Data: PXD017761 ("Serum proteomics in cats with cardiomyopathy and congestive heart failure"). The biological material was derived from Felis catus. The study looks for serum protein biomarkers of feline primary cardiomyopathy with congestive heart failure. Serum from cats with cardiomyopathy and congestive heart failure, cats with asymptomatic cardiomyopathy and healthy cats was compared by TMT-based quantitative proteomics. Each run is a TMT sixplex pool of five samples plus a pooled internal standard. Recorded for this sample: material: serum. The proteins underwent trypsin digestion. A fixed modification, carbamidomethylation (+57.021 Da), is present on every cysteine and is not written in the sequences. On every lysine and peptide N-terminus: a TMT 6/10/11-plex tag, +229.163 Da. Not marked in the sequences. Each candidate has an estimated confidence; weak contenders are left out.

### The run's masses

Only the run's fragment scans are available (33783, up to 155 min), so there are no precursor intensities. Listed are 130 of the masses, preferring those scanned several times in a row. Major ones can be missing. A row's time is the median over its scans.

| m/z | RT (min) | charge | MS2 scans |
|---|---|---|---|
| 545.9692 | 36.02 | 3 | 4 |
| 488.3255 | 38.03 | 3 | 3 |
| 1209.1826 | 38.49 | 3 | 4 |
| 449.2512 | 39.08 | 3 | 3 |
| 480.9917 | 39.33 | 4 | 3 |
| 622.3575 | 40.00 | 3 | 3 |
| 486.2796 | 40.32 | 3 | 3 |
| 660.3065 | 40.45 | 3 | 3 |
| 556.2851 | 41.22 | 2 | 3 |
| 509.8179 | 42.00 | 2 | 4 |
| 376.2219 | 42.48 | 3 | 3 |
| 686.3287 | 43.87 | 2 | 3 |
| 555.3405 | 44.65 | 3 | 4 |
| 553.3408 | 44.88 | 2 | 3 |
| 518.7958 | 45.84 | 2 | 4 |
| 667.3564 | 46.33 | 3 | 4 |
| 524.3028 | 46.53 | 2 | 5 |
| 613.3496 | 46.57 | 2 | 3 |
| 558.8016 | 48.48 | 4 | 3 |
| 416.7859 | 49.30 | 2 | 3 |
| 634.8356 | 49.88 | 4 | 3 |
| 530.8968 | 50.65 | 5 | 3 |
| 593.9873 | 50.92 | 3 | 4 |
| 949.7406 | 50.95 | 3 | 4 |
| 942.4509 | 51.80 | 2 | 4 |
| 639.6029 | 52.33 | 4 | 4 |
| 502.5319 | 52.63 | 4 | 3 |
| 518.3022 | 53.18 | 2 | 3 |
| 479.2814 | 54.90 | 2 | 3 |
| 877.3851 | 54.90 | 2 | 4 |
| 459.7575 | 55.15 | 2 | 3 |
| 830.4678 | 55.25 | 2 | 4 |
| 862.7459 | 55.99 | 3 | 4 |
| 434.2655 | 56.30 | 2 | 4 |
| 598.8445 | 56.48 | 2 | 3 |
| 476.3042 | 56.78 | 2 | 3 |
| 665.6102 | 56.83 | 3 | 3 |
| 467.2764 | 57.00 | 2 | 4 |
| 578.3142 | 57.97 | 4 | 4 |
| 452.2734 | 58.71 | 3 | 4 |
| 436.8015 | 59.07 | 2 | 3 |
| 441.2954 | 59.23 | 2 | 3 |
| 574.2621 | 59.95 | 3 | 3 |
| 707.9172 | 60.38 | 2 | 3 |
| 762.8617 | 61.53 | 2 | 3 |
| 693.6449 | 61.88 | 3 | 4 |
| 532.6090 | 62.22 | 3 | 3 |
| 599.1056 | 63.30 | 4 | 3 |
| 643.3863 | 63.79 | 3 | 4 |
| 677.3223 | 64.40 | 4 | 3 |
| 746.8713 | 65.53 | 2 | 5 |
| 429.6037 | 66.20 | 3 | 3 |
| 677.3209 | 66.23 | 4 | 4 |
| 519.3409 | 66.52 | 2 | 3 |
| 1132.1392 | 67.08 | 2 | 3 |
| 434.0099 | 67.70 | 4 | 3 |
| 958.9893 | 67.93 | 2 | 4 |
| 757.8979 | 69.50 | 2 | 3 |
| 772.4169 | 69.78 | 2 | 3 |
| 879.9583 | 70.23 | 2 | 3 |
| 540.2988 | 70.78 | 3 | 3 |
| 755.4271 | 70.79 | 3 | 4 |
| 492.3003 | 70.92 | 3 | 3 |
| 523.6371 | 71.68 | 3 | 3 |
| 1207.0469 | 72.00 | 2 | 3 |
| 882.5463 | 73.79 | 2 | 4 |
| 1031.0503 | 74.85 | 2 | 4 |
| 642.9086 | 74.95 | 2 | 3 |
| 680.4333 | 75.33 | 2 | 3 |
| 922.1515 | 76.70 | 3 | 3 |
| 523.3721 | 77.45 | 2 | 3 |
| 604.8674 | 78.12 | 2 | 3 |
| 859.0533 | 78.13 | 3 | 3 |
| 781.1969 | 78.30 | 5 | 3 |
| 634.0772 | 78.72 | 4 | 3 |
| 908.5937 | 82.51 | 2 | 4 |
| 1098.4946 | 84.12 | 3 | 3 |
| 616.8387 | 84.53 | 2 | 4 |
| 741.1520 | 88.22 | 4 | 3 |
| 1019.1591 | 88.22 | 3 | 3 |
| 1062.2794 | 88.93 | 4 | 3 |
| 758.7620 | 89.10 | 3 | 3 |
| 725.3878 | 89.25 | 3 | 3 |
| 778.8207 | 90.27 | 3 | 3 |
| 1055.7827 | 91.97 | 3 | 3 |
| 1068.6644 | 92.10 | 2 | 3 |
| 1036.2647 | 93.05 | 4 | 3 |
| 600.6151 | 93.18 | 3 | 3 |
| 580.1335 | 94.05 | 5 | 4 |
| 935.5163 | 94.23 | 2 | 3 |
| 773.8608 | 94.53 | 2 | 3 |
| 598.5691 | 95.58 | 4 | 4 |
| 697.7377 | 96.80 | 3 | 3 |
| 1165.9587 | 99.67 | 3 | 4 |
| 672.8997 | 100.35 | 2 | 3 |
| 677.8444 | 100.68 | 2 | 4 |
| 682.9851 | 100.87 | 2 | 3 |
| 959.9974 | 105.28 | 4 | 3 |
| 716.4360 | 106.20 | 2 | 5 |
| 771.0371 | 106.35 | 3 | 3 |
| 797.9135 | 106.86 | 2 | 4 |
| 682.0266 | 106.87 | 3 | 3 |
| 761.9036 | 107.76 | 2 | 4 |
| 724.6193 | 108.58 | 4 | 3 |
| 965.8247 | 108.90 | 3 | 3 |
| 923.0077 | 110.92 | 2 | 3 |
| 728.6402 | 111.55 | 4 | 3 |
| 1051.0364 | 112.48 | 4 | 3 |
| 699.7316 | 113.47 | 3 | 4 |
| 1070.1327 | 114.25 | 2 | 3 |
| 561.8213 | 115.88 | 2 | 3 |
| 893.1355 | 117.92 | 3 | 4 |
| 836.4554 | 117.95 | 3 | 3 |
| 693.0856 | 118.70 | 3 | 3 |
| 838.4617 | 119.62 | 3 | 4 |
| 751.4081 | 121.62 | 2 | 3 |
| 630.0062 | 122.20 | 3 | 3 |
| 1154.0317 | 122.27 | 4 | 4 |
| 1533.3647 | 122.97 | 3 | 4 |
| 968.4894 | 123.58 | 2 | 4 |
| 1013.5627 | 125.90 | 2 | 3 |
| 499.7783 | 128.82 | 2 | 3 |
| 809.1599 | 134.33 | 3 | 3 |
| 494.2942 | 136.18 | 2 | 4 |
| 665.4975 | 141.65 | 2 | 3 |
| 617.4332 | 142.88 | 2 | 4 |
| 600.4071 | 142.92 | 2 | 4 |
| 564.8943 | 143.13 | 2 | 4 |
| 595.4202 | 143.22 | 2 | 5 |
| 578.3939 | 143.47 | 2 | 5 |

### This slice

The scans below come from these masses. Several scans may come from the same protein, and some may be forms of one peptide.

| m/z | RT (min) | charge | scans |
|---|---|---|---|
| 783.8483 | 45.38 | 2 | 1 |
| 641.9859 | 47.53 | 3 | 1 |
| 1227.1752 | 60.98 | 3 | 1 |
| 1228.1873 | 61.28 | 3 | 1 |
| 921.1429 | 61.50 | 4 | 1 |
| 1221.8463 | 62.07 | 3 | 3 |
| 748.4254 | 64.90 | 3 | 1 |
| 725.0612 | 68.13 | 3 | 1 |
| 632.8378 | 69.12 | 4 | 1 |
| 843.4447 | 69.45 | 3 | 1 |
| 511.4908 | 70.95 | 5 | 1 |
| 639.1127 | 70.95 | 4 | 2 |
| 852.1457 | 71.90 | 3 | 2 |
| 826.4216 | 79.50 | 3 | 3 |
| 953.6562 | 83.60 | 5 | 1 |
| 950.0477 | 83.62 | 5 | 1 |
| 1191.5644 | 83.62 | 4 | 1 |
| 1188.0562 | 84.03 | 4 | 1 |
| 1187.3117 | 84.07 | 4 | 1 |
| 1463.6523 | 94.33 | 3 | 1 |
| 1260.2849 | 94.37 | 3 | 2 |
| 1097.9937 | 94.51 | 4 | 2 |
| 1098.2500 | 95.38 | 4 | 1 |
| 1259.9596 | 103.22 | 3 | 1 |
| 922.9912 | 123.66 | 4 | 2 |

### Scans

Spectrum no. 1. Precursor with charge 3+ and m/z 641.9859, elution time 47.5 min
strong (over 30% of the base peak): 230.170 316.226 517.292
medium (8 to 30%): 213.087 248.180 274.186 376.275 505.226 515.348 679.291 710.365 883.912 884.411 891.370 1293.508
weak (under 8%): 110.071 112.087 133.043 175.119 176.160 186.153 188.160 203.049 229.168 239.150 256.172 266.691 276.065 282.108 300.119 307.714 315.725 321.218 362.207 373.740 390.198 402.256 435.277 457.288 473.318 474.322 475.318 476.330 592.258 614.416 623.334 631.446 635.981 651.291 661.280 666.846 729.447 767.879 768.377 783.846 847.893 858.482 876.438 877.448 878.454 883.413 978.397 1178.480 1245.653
Match: CDSSPDSAEDVRK (prob. 0.99)
Matched peaks: y1 at 376.275, y2++ at 266.691, y3 at 631.446, y3++ at 316.226, y4++ at 373.740, y7++ at 517.292, y9 at 1245.653, y9++ at 623.334, y10++ at 666.846, y11++ at 710.365, y12++ at 767.879, b1 at 390.198, b2 at 505.226, b3 at 592.258, b4 at 679.291, b6 at 891.370, b7 at 978.397, b9 at 1178.480, b10 at 1293.508, y2-NH3 at 515.348, y3-NH3 at 614.416, y3-NH3++ at 307.714, y4-NH3 at 729.447, y5-NH3 at 858.482, b4-H2O at 661.280, a1 at 362.207, a4 at 651.291, precursor-H2O+++ at 635.981, PD internal at 213.087, SPD-H2O internal at 282.108, SPD internal at 300.119, Imm-R-NH3 at 112.087, Imm-C(cam) at 133.043, whole tag at 230.170

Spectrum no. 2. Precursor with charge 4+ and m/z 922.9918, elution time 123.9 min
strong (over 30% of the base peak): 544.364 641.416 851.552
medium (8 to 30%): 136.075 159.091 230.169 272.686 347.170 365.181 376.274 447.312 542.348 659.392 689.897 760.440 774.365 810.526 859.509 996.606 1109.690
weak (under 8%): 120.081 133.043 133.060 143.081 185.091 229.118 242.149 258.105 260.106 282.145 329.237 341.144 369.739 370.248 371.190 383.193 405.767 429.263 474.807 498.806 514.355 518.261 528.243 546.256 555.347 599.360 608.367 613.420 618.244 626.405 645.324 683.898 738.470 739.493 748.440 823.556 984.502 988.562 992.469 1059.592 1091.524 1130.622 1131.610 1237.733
Match: AQLVPLPPSTYVEFAVAATDCVAAEVTDPAK (prob. 0.90)
Matched peaks: y1 at 376.274, y2 at 447.312, y3 at 544.364, y3++ at 272.686, y4 at 659.392, y5 at 760.440, y6 at 859.509, y8 at 1059.592, y9 at 1130.622, b2 at 429.263, b3 at 542.348, b4 at 641.416, b5 at 738.470, b6 at 851.552, a3 at 514.355, a4 at 613.420, a6 at 823.556, AA internal at 143.081, PS internal at 185.091, VE internal at 229.118, QL internal at 242.149, CV internal at 260.106, PPS internal at 282.145, VAAE internal at 371.190, PPST internal at 383.193, PPSTY internal at 546.256, PPSTYV internal at 645.324, Imm-F at 120.081, Imm-C(cam) at 133.043, Imm-Y at 136.075, whole tag at 230.169

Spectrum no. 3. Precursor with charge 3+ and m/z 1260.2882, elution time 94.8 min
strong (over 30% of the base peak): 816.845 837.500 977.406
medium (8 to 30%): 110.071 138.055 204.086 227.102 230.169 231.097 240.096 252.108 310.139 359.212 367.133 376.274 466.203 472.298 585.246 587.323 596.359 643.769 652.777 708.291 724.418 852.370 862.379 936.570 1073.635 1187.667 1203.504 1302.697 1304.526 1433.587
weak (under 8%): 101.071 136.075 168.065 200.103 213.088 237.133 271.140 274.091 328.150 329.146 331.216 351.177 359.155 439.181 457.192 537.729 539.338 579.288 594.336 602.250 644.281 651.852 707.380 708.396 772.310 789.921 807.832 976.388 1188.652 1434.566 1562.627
Match: ELDCDDPETEQAALVAVDYIN(deam)NHVLQGYK (prob. 0.70); alternatively ELDCDDPETEQAALVAVDYINN(deam)HVLQGYK (prob. 0.30)
Localization is not certain.
Matched peaks under the best match: y1 at 376.274, y2 at 539.338, y3 at 596.359, y4 at 724.418, y5 at 837.500, y6 at 936.570, y7 at 1073.635, y8 at 1187.667, y8++ at 594.336, y9 at 1302.697, y9++ at 651.852, y10++ at 708.396, y11++ at 789.921, b1 at 359.212, b2 at 472.298, b3 at 587.323, b5 at 862.379, b6 at 977.406, b8 at 1203.504, b10 at 1433.587, a1 at 331.216, QA internal at 200.103, DP internal at 213.088, PE internal at 227.102, ET internal at 231.097, HV internal at 237.133, NH internal at 252.108, QAA internal at 271.140, PET-H2O internal at 310.139, PET internal at 328.150, EQA internal at 329.146, NHV internal at 351.177, TEQ internal at 359.155, N(deam)NH internal at 367.133, PETE internal at 457.192, N(deam)NHV internal at 466.203, PETEQ internal at 585.246, Imm-Q at 101.071, Imm-H at 110.071, Imm-Y at 136.075, whole tag at 230.169

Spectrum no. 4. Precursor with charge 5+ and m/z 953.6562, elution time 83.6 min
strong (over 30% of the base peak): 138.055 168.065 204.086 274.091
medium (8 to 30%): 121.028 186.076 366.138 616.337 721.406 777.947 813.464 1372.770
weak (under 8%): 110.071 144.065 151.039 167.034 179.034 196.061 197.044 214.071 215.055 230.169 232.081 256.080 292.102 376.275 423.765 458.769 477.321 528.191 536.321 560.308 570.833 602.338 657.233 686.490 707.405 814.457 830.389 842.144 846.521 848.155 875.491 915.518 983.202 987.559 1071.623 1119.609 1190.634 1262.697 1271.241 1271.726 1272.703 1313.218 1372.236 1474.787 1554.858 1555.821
Match: KVCPQCPLLAPLNDTK, glycosylated (about 2223 Da of glycan, composition uncertain) (prob. 0.90)
Matched peaks: y1 at 376.275, y2 at 477.321, y6++ at 458.769, y7 at 987.559, b2 at 686.490, b3 at 846.521, b3++ at 423.765, b5 at 1071.623, b5++ at 536.321, b6++ at 616.337, b8++ at 721.406, b9++ at 777.947, b10++ at 813.464, oxonium HexNAc fragment at 138.055, oxonium HexNAc fragment at 144.065, oxonium HexNAc-2H2O at 168.065, oxonium HexNAc-H2O at 186.076, oxonium HexNAc at 204.086, oxonium HexHexNAc at 366.138, oxonium Hex2HexNAc at 528.191, Y1+++ at 915.518, Y2+++ at 983.202, Y0++ at 1271.241, Y1++ at 1372.770, whole tag at 230.169

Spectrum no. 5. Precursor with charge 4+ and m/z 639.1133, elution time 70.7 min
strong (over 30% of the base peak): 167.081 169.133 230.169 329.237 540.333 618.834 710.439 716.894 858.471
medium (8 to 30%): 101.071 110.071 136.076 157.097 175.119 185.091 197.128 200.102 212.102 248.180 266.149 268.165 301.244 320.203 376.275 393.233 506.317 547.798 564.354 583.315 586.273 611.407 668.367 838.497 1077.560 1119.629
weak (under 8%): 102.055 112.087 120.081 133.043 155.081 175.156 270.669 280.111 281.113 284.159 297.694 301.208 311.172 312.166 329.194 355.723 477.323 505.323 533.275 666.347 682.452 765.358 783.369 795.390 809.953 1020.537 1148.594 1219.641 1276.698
Match: VPNVAQPSVPVAAGPVVRPCPGR (prob. 0.99)
Matched peaks: y1 at 175.119, y3 at 329.194, y5 at 586.273, y10++ at 547.798, y11++ at 583.315, y12++ at 618.834, y13++ at 668.367, y14++ at 716.894, y17++ at 858.471, b1 at 329.237, b3 at 540.333, b5 at 710.439, b6 at 838.497, y3-NH3 at 312.166, y9-NH3 at 1020.537, y10-NH3 at 1077.560, y11-NH3 at 1148.594, y12-NH3 at 1219.641, a1 at 301.244, GP internal at 155.081, PS-CO internal at 157.097, PS-H2O internal at 167.081, VP-CO internal at 169.133, PS internal at 185.091, VP internal at 197.128, AQ internal at 200.102, PN internal at 212.102, PSV-H2O internal at 266.149, PVA internal at 268.165, PSV internal at 284.159, PNV internal at 311.172, Imm-Q at 101.071, Imm-R-NH3 at 112.087, Imm-C(cam) at 133.043, whole tag at 230.169

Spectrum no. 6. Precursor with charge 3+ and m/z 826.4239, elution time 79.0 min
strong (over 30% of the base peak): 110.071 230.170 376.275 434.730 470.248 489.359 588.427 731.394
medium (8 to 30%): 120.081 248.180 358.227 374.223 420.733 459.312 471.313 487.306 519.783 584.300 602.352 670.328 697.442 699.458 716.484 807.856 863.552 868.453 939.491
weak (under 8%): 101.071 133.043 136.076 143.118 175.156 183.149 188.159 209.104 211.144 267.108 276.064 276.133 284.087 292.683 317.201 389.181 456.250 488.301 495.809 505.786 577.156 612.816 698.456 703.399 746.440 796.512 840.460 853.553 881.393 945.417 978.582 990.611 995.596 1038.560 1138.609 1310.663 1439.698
Match: QLMEHAVEGDCDFQVLK (prob. 0.99)
Matched peaks: y1 at 376.275, y2 at 489.359, y3 at 588.427, y4 at 716.484, y5 at 863.552, y6 at 978.582, y7 at 1138.609, y9 at 1310.663, y10 at 1439.698, b1 at 358.227, b2 at 471.313, b3 at 602.352, b4 at 731.394, b5 at 868.453, b5++ at 434.730, b6 at 939.491, b6++ at 470.248, b7 at 1038.560, b7++ at 519.783, b8++ at 584.300, b9++ at 612.816, b10++ at 670.328, b12++ at 807.856, b13++ at 881.393, b14++ at 945.417, y4-NH3 at 699.458, a4 at 703.399, a5 at 840.460, HA internal at 209.104, EH internal at 267.108, DC internal at 276.064, FQ internal at 276.133, Imm-Q at 101.071, Imm-H at 110.071, Imm-F at 120.081, Imm-C(cam) at 133.043, whole tag at 230.170

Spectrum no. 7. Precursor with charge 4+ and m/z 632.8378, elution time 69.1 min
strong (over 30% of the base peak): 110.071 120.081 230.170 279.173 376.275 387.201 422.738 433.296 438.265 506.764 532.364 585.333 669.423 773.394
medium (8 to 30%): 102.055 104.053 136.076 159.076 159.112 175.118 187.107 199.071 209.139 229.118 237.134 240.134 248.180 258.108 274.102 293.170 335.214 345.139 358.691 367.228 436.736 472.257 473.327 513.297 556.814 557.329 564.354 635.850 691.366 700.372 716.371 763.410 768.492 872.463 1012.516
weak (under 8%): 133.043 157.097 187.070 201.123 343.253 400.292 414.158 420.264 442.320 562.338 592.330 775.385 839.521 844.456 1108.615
Match: HAFMGVASVESASGEAVHVGK (prob. 0.99)
Matched peaks: y1 at 376.275, y2 at 433.296, y3 at 532.364, y4 at 669.423, y4++ at 335.214, y5 at 768.492, y6 at 839.521, y6++ at 420.264, y8++ at 513.297, y9++ at 556.814, y10++ at 592.330, y11++ at 635.850, y12++ at 700.372, b1 at 367.228, b2 at 438.265, b3 at 585.333, b3++ at 293.170, b4 at 716.371, b4++ at 358.691, b5 at 773.394, b5++ at 387.201, b6 at 872.463, b6++ at 436.736, b7++ at 472.257, y12-H2O++ at 691.366, b8-H2O at 1012.516, b8-H2O++ at 506.764, GV internal at 157.097, AS internal at 159.076, SV-CO internal at 159.112, GE internal at 187.070, SV internal at 187.107, VE-CO internal at 201.123, VH-CO internal at 209.139, VE internal at 229.118, VH internal at 237.134, GEA internal at 258.108, SGE internal at 274.102, ASGE internal at 345.139, Imm-E at 102.055, Imm-M at 104.053, Imm-H at 110.071, Imm-F at 120.081, whole tag at 230.170

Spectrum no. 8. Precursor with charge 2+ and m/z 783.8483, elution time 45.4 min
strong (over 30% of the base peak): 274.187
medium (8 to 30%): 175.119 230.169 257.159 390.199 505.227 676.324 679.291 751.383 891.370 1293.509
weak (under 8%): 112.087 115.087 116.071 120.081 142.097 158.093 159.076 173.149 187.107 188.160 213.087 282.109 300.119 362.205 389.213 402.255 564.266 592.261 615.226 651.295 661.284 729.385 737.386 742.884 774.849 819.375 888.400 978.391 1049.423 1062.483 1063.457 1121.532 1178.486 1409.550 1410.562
Relative to scan 1, this peptide measures about 357.25 Da lighter. The peaks in common include that scan's b1, b2, b3, b4, b6, b9 and b10. Shifted by that mass: that scan's y3 to 274.187 (y2 here), y9 to 888.400 (y8 here).
Match: CDSSPDSAEDVR (prob. 0.99)
Matched peaks: y1 at 175.119, y2 at 274.187, y3 at 389.213, y6 at 676.324, y8 at 888.400, b1 at 390.199, b2 at 505.227, b3 at 592.261, b4 at 679.291, b6 at 891.370, b9 at 1178.486, b10 at 1293.509, y1-NH3 at 158.093, y2-NH3 at 257.159, b4-H2O at 661.284, a1 at 362.205, a3 at 564.266, a4 at 651.295, precursor-H2O++ at 774.849, SA internal at 159.076, PD internal at 213.087, SPD-H2O internal at 282.109, SPD internal at 300.119, PDSAED internal at 615.226, Imm-R-NH3 at 112.087, whole tag at 230.169

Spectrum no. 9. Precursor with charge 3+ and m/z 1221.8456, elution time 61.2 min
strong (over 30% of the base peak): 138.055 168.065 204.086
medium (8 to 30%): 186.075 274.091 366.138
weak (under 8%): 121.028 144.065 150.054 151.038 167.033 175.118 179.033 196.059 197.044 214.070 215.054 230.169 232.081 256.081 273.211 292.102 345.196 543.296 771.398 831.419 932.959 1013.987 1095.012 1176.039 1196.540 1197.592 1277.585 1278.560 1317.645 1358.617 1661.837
Match: DPTPVAN(HexNAc4Hex5NeuAc2)CTVR (prob. 0.90)
Matched peaks: y1 at 175.118, b1 at 345.196, b3 at 543.296, oxonium HexNAc fragment at 138.055, oxonium HexNAc fragment at 144.065, oxonium HexNAc-2H2O at 168.065, oxonium HexNAc-H2O at 186.075, oxonium HexNAc at 204.086, oxonium NeuAc-H2O at 274.091, oxonium NeuAc at 292.102, oxonium HexHexNAc at 366.138, Y1++ at 831.419, Y2++ at 932.959, Y3++ at 1013.987, Y4++ at 1095.012, Y5++ at 1176.039, Y1 at 1661.837, whole tag at 230.169

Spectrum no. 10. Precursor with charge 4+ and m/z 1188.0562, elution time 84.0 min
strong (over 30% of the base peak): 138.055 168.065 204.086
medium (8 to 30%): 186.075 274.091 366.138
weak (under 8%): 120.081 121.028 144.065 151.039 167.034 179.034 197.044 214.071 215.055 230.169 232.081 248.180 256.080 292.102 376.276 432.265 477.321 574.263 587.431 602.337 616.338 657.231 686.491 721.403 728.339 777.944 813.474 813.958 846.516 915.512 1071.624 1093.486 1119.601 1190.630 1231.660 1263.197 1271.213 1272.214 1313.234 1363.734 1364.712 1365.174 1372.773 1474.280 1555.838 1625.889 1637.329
Match: KVCPQCPLLAPLNDTK with an N-glycan of about 2206 Da, composition not settled, taking the precursor as the M+2 isotope peak (prob. 0.90)
Matched peaks: y1 at 376.276, y2 at 477.321, b1 at 587.431, b2 at 686.491, b3 at 846.516, b5 at 1071.624, b6 at 1231.660, b6++ at 616.338, b8++ at 721.403, b9++ at 777.944, b10++ at 813.474, oxonium HexNAc fragment at 138.055, oxonium HexNAc fragment at 144.065, oxonium HexNAc-2H2O at 168.065, oxonium HexNAc-H2O at 186.075, oxonium HexNAc at 204.086, oxonium NeuAc-H2O at 274.091, oxonium NeuAc at 292.102, oxonium HexHexNAc at 366.138, oxonium HexHexNAcNeuAc at 657.231, Y1+++ at 915.512, Y0++ at 1271.213, Y1++ at 1372.773, Y2++ at 1474.280, whole tag at 230.169

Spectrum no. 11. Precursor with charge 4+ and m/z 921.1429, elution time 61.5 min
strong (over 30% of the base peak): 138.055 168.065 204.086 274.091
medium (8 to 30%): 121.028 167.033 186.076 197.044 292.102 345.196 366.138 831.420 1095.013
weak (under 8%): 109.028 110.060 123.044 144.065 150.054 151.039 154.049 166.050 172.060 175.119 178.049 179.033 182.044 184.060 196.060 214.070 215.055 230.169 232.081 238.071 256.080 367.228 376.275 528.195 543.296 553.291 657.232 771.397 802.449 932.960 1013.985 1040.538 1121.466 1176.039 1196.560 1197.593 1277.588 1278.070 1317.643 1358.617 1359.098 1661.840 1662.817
Match: DPTPVANCTVR with an N-glycan of about 2223 Da, composition not settled (prob. 0.90)
Matched peaks: y1 at 175.119, b1 at 345.196, b3 at 543.296, oxonium HexNAc fragment at 138.055, oxonium HexNAc fragment at 144.065, oxonium HexNAc-2H2O at 168.065, oxonium HexNAc-H2O at 186.076, oxonium HexNAc at 204.086, oxonium HexHexNAc at 366.138, oxonium Hex2HexNAc at 528.195, Y1++ at 831.420, Y2++ at 932.960, Y3++ at 1013.985, Y4++ at 1095.013, Y5++ at 1176.039, Y1 at 1661.840, whole tag at 230.169

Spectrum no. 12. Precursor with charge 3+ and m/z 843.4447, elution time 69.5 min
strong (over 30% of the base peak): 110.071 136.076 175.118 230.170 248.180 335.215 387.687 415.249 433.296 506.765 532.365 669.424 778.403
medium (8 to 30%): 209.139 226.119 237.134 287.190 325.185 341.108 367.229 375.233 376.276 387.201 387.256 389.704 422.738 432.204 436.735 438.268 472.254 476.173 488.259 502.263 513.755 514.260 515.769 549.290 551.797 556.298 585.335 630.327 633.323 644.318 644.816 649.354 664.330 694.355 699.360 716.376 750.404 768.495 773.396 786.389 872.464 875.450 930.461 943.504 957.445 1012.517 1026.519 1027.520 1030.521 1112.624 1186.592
The same neutral mass as scan 7, at another charge and at about the same time. Recurring here: that scan's b6++, b7++, y1, y2, y3, y4, y4++ and y5.
Match: HAFMGVASVESASGEAVHVGK (prob. 0.99)
Matched peaks: y1 at 376.276, y2 at 433.296, y3 at 532.365, y4 at 669.424, y4++ at 335.215, y5 at 768.495, y9 at 1112.624, b1 at 367.229, b2 at 438.268, b3 at 585.335, b4 at 716.376, b5 at 773.396, b5++ at 387.201, b6 at 872.464, b6++ at 436.735, b7 at 943.504, b7++ at 472.254, b8++ at 515.769, b17++ at 930.461, b8-H2O at 1012.517, b8-H2O++ at 506.765, b9-H2O++ at 556.298, b11-H2O++ at 664.330, VH-CO internal at 209.139, VH internal at 237.134, Imm-H at 110.071, whole tag at 230.170

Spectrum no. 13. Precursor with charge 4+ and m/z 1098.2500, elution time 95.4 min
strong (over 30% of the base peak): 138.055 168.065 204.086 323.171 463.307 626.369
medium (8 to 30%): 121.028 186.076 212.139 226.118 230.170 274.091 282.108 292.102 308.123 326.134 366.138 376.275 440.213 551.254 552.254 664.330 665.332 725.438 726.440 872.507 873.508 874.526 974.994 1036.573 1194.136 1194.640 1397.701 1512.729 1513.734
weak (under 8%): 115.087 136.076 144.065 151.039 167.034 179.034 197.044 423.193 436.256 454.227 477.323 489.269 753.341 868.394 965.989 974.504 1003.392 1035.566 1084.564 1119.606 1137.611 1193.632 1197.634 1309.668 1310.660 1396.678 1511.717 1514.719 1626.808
Match: unknown

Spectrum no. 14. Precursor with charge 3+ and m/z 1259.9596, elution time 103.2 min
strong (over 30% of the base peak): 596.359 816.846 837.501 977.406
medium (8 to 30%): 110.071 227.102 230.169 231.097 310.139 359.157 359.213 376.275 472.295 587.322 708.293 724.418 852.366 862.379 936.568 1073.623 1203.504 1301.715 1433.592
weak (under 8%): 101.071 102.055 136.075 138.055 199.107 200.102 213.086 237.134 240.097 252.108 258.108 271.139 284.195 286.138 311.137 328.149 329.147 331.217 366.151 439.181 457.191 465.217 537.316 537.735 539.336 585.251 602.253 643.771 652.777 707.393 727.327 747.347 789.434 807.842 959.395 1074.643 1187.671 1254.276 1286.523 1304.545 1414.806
Match: ELDCDDPETEQAALVAVDYINNHVLQGYK (prob. 0.99)
Matched peaks: y1 at 376.275, y2 at 539.336, y3 at 596.359, y4 at 724.418, y5 at 837.501, y6 at 936.568, y7 at 1073.623, y7++ at 537.316, y8 at 1187.671, y9 at 1301.715, y10 at 1414.806, y11++ at 789.434, b1 at 359.213, b2 at 472.295, b3 at 587.322, b4 at 747.347, b5 at 862.379, b6 at 977.406, b8 at 1203.504, b9 at 1304.545, b10 at 1433.592, y4-NH3 at 707.393, b6-H2O at 959.395, a1 at 331.217, precursor-NH3+++ at 1254.276, PE-CO internal at 199.107, QA internal at 200.102, DP internal at 213.086, PE internal at 227.102, ET internal at 231.097, HV internal at 237.134, EQ-H2O internal at 240.097, NH internal at 252.108, EQ internal at 258.108, QAA internal at 271.139, ALV internal at 284.195, AVD internal at 286.138, PET-H2O internal at 310.139, EQA-H2O internal at 311.137, PET internal at 328.149, EQA internal at 329.147, TEQ internal at 359.157, NNH internal at 366.151, PETE internal at 457.191, NNHV internal at 465.217, PETEQ internal at 585.251, Imm-Q at 101.071, Imm-E at 102.055, Imm-H at 110.071, Imm-Y at 136.075, whole tag at 230.169

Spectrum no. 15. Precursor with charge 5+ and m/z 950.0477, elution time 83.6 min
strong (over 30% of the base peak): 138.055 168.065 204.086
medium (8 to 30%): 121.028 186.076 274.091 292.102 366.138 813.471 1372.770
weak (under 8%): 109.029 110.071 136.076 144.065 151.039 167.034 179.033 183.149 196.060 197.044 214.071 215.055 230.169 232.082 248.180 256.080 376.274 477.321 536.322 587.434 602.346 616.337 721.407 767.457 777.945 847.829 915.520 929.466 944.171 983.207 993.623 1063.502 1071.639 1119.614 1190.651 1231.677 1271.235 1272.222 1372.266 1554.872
Match: KVCPQCPLLAPLN(HexNAc4Hex5NeuAc2)DTK (prob. 0.90)
Matched peaks: y1 at 376.274, y2 at 477.321, b1 at 587.434, b5 at 1071.639, b5++ at 536.322, b6 at 1231.677, b6++ at 616.337, b8++ at 721.407, b9 at 1554.872, b9++ at 777.945, b10++ at 813.471, oxonium HexNAc fragment at 138.055, oxonium HexNAc fragment at 144.065, oxonium HexNAc-2H2O at 168.065, oxonium HexNAc-H2O at 186.076, oxonium HexNAc at 204.086, oxonium NeuAc-H2O at 274.091, oxonium NeuAc at 292.102, oxonium HexHexNAc at 366.138, Y0+++ at 847.829, Y1+++ at 915.520, Y2+++ at 983.207, Y0++ at 1271.235, Y1++ at 1372.770, whole tag at 230.169

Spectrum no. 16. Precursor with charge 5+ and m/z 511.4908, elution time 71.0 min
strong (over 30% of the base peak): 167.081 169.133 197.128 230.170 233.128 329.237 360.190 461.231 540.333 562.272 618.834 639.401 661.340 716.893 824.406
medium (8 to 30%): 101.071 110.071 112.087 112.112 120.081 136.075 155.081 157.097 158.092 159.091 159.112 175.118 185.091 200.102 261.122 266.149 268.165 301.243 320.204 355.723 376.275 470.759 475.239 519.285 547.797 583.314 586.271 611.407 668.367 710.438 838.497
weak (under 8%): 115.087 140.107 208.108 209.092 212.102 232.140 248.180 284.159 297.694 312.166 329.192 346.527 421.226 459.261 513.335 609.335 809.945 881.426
Same neutral mass as scan 5, in a different charge state and at about the same time. Shared peaks include scan 5's y1, y3, y5, y10++, y11++, y12++, y13++ and y14++.
Match: VPNVAQPSVPVAAGPVVRPCPGR (prob. 0.99)
Matched peaks: y1 at 175.118, y2 at 232.140, y3 at 329.192, y5 at 586.271, y7++ at 421.226, y8++ at 470.759, y9++ at 519.285, y9+++ at 346.527, y10++ at 547.797, y11++ at 583.314, y12++ at 618.834, y13++ at 668.367, y14++ at 716.893, y16++ at 809.945, b1 at 329.237, b3 at 540.333, b4 at 639.401, b5 at 710.438, b6 at 838.497, y1-NH3 at 158.092, y3-NH3 at 312.166, a1 at 301.243, a4 at 611.407, GP internal at 155.081, PS-CO internal at 157.097, PS-H2O internal at 167.081, VP-CO internal at 169.133, PS internal at 185.091, VP internal at 197.128, AQ internal at 200.102, PN internal at 212.102, PSV-H2O internal at 266.149, PVA internal at 268.165, PSV internal at 284.159, Imm-Q at 101.071, Imm-R-NH3 at 112.087, whole tag at 230.170

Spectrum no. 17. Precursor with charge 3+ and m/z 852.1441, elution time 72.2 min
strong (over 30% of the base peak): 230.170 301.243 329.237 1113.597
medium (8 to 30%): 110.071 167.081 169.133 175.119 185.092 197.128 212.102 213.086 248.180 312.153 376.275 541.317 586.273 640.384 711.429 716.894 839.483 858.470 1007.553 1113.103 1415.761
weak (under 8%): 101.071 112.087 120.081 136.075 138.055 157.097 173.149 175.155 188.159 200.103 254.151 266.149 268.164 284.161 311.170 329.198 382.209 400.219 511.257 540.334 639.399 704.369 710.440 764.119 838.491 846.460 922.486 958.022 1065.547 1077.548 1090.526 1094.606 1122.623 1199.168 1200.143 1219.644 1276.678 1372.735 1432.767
Relative to scan 5, this peptide measures about 0.99 Da heavier. The peaks in common include that scan's b1, y1, y3, y5, y14++ and y17++. Moved by the same mass: that scan's b3 to 541.317, b5 to 711.429, b6 to 839.483.
Match: VPN(deam)VAQPSVPVAAGPVVRPCPGR (prob. 0.85)
Matched peaks: y1 at 175.119, y3 at 329.198, y5 at 586.273, y10 at 1094.606, y14 at 1432.767, y14++ at 716.894, y17++ at 858.470, y18++ at 922.486, y19++ at 958.022, y20++ at 1007.553, b1 at 329.237, b3 at 541.317, b4 at 640.384, b5 at 711.429, b6 at 839.483, b9 at 1122.623, b20++ at 1113.597, y10-NH3 at 1077.548, y12-NH3 at 1219.644, y14-NH3 at 1415.761, a1 at 301.243, precursor-NH3+++ at 846.460, PS-CO internal at 157.097, PS-H2O internal at 167.081, VP-CO internal at 169.133, PS internal at 185.092, VP internal at 197.128, AQ internal at 200.103, PN(deam) internal at 213.086, GPV internal at 254.151, PSV-H2O internal at 266.149, PVA internal at 268.164, PSV internal at 284.161, PN(deam)V internal at 312.153, Imm-Q at 101.071, Imm-R-NH3 at 112.087, whole tag at 230.170

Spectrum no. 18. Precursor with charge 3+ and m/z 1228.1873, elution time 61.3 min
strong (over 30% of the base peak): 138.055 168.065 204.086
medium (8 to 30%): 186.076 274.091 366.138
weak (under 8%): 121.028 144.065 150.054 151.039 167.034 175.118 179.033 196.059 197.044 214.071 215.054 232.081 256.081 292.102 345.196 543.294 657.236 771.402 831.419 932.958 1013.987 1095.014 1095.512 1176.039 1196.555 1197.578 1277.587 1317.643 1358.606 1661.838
Match: DPTPVANCTVR with an N-glycan of about 2223 Da, composition not settled, taking the precursor as the M+1 isotope peak (prob. 0.90)
Matched peaks: y1 at 175.118, b1 at 345.196, b3 at 543.294, oxonium HexNAc fragment at 138.055, oxonium HexNAc fragment at 144.065, oxonium HexNAc-2H2O at 168.065, oxonium HexNAc-H2O at 186.076, oxonium HexNAc at 204.086, oxonium HexHexNAc at 366.138, Y1++ at 831.419, Y2++ at 932.958, Y3++ at 1013.987, Y4++ at 1095.014, Y5++ at 1176.039, Y1 at 1661.838, Y4++ isotope at 1095.512

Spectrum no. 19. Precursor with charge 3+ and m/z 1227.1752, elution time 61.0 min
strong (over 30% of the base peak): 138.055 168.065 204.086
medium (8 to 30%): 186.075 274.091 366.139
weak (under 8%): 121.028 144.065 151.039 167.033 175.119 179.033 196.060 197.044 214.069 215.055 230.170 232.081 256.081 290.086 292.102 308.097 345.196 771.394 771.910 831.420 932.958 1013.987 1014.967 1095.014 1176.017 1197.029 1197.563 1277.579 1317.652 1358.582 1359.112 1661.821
Match: DPTPVAN(HexNAc4Hex5NeuAc1NeuGc1)CTVR (prob. 0.90)
Matched peaks: y1 at 175.119, b1 at 345.196, oxonium HexNAc fragment at 138.055, oxonium HexNAc fragment at 144.065, oxonium HexNAc-2H2O at 168.065, oxonium HexNAc-H2O at 186.075, oxonium HexNAc at 204.086, oxonium NeuAc-H2O at 274.091, oxonium NeuGc-H2O at 290.086, oxonium NeuAc at 292.102, oxonium NeuGc at 308.097, oxonium HexHexNAc at 366.139, Y1++ at 831.420, Y2++ at 932.958, Y3++ at 1013.987, Y4++ at 1095.014, Y1 at 1661.821, whole tag at 230.170

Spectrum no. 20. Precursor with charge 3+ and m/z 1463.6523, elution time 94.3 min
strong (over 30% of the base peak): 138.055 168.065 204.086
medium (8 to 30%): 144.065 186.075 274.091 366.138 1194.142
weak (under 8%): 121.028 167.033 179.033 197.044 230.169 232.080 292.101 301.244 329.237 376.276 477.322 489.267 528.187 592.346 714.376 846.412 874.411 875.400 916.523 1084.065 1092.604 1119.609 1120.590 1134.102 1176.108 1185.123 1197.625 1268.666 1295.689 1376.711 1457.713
Match: VCPQCPLLAPLN(HexNAc4Hex5NeuAc2)DTK (prob. 0.90)
Matched peaks: y1 at 376.276, y2 at 477.322, y3 at 592.346, y6 at 916.523, b1 at 329.237, b2 at 489.267, b4 at 714.376, b5 at 874.411, b8 at 1197.625, b9 at 1268.666, a1 at 301.244, a5 at 846.412, oxonium HexNAc fragment at 138.055, oxonium HexNAc fragment at 144.065, oxonium HexNAc-2H2O at 168.065, oxonium HexNAc-H2O at 186.075, oxonium HexNAc at 204.086, oxonium NeuAc-H2O at 274.091, oxonium NeuAc at 292.101, oxonium HexHexNAc at 366.138, oxonium Hex2HexNAc at 528.187, Y0++ at 1092.604, Y1++ at 1194.142, Y2++ at 1295.689, Y3++ at 1376.711, Y4++ at 1457.713, whole tag at 230.169

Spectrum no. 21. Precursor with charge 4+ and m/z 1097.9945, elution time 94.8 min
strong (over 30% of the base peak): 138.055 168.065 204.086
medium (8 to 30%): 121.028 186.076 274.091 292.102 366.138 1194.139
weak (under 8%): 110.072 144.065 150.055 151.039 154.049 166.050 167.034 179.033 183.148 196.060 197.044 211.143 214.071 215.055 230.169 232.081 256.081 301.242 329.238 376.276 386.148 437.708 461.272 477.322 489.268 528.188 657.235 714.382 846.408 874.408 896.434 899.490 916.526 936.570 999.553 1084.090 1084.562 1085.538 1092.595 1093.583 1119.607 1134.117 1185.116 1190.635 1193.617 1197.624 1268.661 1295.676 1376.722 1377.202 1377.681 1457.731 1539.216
Match: VCPQCPLLAPLN(HexNAc4Hex5NeuAc2)DTK (prob. 0.90)
Matched peaks: y1 at 376.276, y2 at 477.322, y6 at 916.526, b1 at 329.238, b2 at 489.268, b4 at 714.382, b5 at 874.408, b8 at 1197.624, b9 at 1268.661, y6-NH3 at 899.490, a1 at 301.242, a2 at 461.272, a5 at 846.408, oxonium HexNAc fragment at 138.055, oxonium HexNAc fragment at 144.065, oxonium HexNAc-2H2O at 168.065, oxonium HexNAc-H2O at 186.076, oxonium HexNAc at 204.086, oxonium NeuAc-H2O at 274.091, oxonium NeuAc at 292.102, oxonium HexHexNAc at 366.138, oxonium Hex2HexNAc at 528.188, oxonium HexHexNAcNeuAc at 657.235, Y0++ at 1092.595, Y1++ at 1194.139, Y2++ at 1295.676, Y4++ at 1457.731, PL-CO internal at 183.148, PL internal at 211.143, CPQ internal at 386.148, whole tag at 230.169

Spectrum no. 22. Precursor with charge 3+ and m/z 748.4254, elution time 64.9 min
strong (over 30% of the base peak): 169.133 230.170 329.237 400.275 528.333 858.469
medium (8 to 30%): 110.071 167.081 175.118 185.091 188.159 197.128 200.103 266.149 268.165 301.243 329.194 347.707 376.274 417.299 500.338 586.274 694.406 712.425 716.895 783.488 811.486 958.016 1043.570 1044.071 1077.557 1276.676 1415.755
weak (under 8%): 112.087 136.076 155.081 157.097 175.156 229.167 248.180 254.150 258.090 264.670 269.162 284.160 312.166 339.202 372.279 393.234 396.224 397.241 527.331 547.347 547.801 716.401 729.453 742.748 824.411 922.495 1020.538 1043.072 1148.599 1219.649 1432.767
Against scan 16, this peptide measures about 310.16 Da lighter. Recurring here: that scan's b1, y1, y3, y5, y10++ and y14++. Moved by the same mass: scan 16's b5 to 400.275 (b2 here), b6 to 528.333 (b3 here).
Match: VAQPSVPVAAGPVVRPCPGR (prob. 0.90)
Matched peaks: y1 at 175.118, y3 at 329.194, y5 at 586.274, y10++ at 547.801, y14 at 1432.767, y14++ at 716.895, y17++ at 858.469, y18++ at 922.495, y19++ at 958.016, b1 at 329.237, b2 at 400.275, b3 at 528.333, b5 at 712.425, b6 at 811.486, y3-NH3 at 312.166, y7-NH3 at 824.411, y9-NH3 at 1020.538, y10-NH3 at 1077.557, y11-NH3 at 1148.599, y14-NH3 at 1415.755, b5-H2O at 694.406, a1 at 301.243, a2 at 372.279, a3 at 500.338, a6 at 783.488, precursor-NH3+++ at 742.748, GP internal at 155.081, PS-CO internal at 157.097, PS-H2O internal at 167.081, VP-CO internal at 169.133, PS internal at 185.091, VP internal at 197.128, AQ internal at 200.103, GPV internal at 254.150, PC internal at 258.090, PSV-H2O internal at 266.149, PVA internal at 268.165, PSV internal at 284.160, PVAA internal at 339.202, PVAAG internal at 396.224, Imm-R-NH3 at 112.087, whole tag at 230.170

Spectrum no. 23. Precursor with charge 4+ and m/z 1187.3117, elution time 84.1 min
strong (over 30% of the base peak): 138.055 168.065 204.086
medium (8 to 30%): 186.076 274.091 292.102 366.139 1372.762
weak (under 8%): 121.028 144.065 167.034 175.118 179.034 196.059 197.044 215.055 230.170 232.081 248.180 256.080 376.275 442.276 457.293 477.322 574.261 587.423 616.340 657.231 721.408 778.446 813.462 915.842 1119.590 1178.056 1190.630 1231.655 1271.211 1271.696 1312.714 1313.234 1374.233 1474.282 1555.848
Match: KVCPQCPLLAPLN(HexNAc4Hex5NeuAc2)DTK (prob. 0.90)
Matched peaks: y1 at 376.275, y2 at 477.322, b1 at 587.423, b6 at 1231.655, b6++ at 616.340, b8++ at 721.408, b10++ at 813.462, oxonium HexNAc fragment at 138.055, oxonium HexNAc fragment at 144.065, oxonium HexNAc-2H2O at 168.065, oxonium HexNAc-H2O at 186.076, oxonium HexNAc at 204.086, oxonium NeuAc-H2O at 274.091, oxonium NeuAc at 292.102, oxonium HexHexNAc at 366.139, oxonium HexHexNAcNeuAc at 657.231, Y0++ at 1271.211, Y1++ at 1372.762, Y2++ at 1474.282, whole tag at 230.170

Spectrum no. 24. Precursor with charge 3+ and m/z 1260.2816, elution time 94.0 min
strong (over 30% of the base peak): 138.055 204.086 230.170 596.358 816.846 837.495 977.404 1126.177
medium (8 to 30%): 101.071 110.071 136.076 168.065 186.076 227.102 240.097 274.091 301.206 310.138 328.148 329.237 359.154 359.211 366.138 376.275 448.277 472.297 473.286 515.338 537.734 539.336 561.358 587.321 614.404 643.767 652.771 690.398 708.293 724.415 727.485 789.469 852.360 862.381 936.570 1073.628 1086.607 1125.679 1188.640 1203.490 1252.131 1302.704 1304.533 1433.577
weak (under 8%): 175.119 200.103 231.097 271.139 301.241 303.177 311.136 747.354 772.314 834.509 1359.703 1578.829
Relative to scan 14, the neutral mass is about 0.97 Da heavier. Shared peaks include that scan's b10, y1, y2, y3, y4, y5, y6 and y7. Shifted by that mass: that scan's y8 to 1188.640, y9 to 1302.704.
Match: ELDCDDPETEQAALVAVDYINN(deam)HVLQGYK (prob. 0.90); alternatively ELDCDDPETEQAALVAVDYIN(deam)NHVLQGYK (prob. 0.05)
Localization is not certain.
Matched peaks under the best match: y1 at 376.275, y2 at 539.336, y3 at 596.358, y4 at 724.415, y5 at 837.495, y6 at 936.570, y7 at 1073.628, y8 at 1188.640, y9 at 1302.704, y11 at 1578.829, b1 at 359.211, b2 at 472.297, b3 at 587.321, b4 at 747.354, b5 at 862.381, b6 at 977.404, b8 at 1203.490, b9 at 1304.533, b10 at 1433.577, QAA internal at 271.139, PET-H2O internal at 310.138, PET internal at 328.148, TEQ internal at 359.154, Imm-Q at 101.071, Imm-H at 110.071, Imm-Y at 136.076, whole tag at 230.170

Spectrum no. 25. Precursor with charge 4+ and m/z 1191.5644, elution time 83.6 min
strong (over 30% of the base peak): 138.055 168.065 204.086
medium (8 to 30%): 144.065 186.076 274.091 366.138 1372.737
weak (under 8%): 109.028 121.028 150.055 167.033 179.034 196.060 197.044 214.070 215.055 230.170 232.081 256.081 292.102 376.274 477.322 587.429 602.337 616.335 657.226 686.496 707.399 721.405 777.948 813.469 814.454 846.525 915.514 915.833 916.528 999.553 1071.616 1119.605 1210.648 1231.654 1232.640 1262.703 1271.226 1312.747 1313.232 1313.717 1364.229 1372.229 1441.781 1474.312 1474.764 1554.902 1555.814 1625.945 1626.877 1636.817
Match: KVCPQCPLLAPLNDTK plus an N-glycan near 2222 Da; its composition is open (prob. 0.90)
Matched peaks: y1 at 376.274, y2 at 477.322, y6 at 916.528, b1 at 587.429, b2 at 686.496, b3 at 846.525, b6 at 1231.654, b6++ at 616.335, b8 at 1441.781, b8++ at 721.405, b9 at 1554.902, b9++ at 777.948, b10 at 1625.945, b10++ at 813.469, oxonium HexNAc fragment at 138.055, oxonium HexNAc fragment at 144.065, oxonium HexNAc-2H2O at 168.065, oxonium HexNAc-H2O at 186.076, oxonium HexNAc at 204.086, oxonium NeuAc-H2O at 274.091, oxonium NeuAc at 292.102, oxonium HexHexNAc at 366.138, oxonium HexHexNAcNeuAc at 657.226, Y1+++ at 915.514, Y0++ at 1271.226, Y2++ at 1474.312, whole tag at 230.170

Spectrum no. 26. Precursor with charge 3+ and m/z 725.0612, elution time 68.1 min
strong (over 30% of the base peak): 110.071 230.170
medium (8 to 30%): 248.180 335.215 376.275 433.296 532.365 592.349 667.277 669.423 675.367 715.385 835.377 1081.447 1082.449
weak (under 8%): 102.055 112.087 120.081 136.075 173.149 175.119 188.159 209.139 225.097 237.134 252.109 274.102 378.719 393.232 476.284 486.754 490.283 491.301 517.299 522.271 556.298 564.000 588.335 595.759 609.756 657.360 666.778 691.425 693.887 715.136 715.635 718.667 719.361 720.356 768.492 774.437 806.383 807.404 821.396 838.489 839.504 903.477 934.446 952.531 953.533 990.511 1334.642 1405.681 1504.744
Compared with scan 12, this peptide measures about 355.15 Da lighter. Recurring here: that scan's y1, y2, y3, y4, y4++ and y5.
Match: MGVASVESASGEAVHVGK (prob. 0.99)
Matched peaks: y1 at 376.275, y2 at 433.296, y3 at 532.365, y4 at 669.423, y4++ at 335.215, y5 at 768.492, b3 at 517.299, b4 at 588.335, b5 at 675.367, b6 at 774.437, b7 at 903.477, b8 at 990.511, b12 at 1334.642, b13 at 1405.681, b14 at 1504.744, b5-H2O at 657.360, VH-CO internal at 209.139, VH internal at 237.134, SGE internal at 274.102, Imm-E at 102.055, Imm-H at 110.071, whole tag at 230.170

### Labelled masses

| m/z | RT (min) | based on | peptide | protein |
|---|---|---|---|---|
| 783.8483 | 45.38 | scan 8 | CDSSPDSAEDVR | AHSG |
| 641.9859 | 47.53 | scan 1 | CDSSPDSAEDVRK | AHSG |
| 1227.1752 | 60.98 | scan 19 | DPTPVAN(HexNAc4Hex5NeuAc1NeuGc1)CTVR | AHSG |
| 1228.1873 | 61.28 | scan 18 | DPTPVANCTVR carrying about 2223 Da of N-glycan of unsettled composition, taking the precursor as the M+1 isotope peak | AHSG |
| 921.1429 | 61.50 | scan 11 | DPTPVANCTVR plus an N-glycan near 2223 Da; its composition is open | AHSG |
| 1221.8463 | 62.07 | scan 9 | DPTPVAN(HexNAc4Hex5NeuAc2)CTVR | AHSG |
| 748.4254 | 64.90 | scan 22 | VAQPSVPVAAGPVVRPCPGR | AHSG |
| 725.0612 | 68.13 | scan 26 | MGVASVESASGEAVHVGK | AHSG |
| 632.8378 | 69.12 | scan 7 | HAFMGVASVESASGEAVHVGK | AHSG |
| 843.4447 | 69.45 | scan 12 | HAFMGVASVESASGEAVHVGK | AHSG |
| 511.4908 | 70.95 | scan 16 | VPNVAQPSVPVAAGPVVRPCPGR | AHSG |
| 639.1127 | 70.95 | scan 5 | VPNVAQPSVPVAAGPVVRPCPGR | AHSG |
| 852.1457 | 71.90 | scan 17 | VPN(deam)VAQPSVPVAAGPVVRPCPGR | AHSG |
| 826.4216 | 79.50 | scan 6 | QLMEHAVEGDCDFQVLK | AHSG |
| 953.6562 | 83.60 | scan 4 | KVCPQCPLLAPLNDTK plus an N-glycan near 2223 Da; its composition is open | AHSG |
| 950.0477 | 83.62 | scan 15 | KVCPQCPLLAPLN(HexNAc4Hex5NeuAc2)DTK | AHSG |
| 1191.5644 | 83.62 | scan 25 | KVCPQCPLLAPLNDTK, glycosylated (about 2222 Da of glycan, composition uncertain) | AHSG |
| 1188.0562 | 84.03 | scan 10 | KVCPQCPLLAPLNDTK carrying about 2206 Da of N-glycan of unsettled composition, taking the precursor as the M+2 isotope peak | AHSG |
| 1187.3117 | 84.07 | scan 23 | KVCPQCPLLAPLN(HexNAc4Hex5NeuAc2)DTK | AHSG |
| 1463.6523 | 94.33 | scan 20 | VCPQCPLLAPLN(HexNAc4Hex5NeuAc2)DTK | AHSG |
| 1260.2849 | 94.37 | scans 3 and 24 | ELDCDDPETEQAALVAVDYINN(deam)HVLQGYK (site uncertain) | AHSG |
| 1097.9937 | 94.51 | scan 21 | VCPQCPLLAPLN(HexNAc4Hex5NeuAc2)DTK | AHSG |
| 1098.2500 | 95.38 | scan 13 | not assigned | - |
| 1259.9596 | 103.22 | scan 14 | ELDCDDPETEQAALVAVDYINNHVLQGYK | AHSG |
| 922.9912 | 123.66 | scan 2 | AQLVPLPPSTYVEFAVAATDCVAAEVTDPAK | AHSG |

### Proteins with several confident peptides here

- Scans 1, 2, 3, 4, 5, 6, 7, 8, 9, 10, 11, 12, 14, 15, 16, 17, 18, 19, 20, 21, 22, 23, 24, 25 and 26: 12 peptides of Alpha-2-HS-glycoprotein (AHSG, A0ABI7YYG7). These scans cover residues 29-57, 93-120, 132-159, 188-218 and 312-355 of its 361 residues.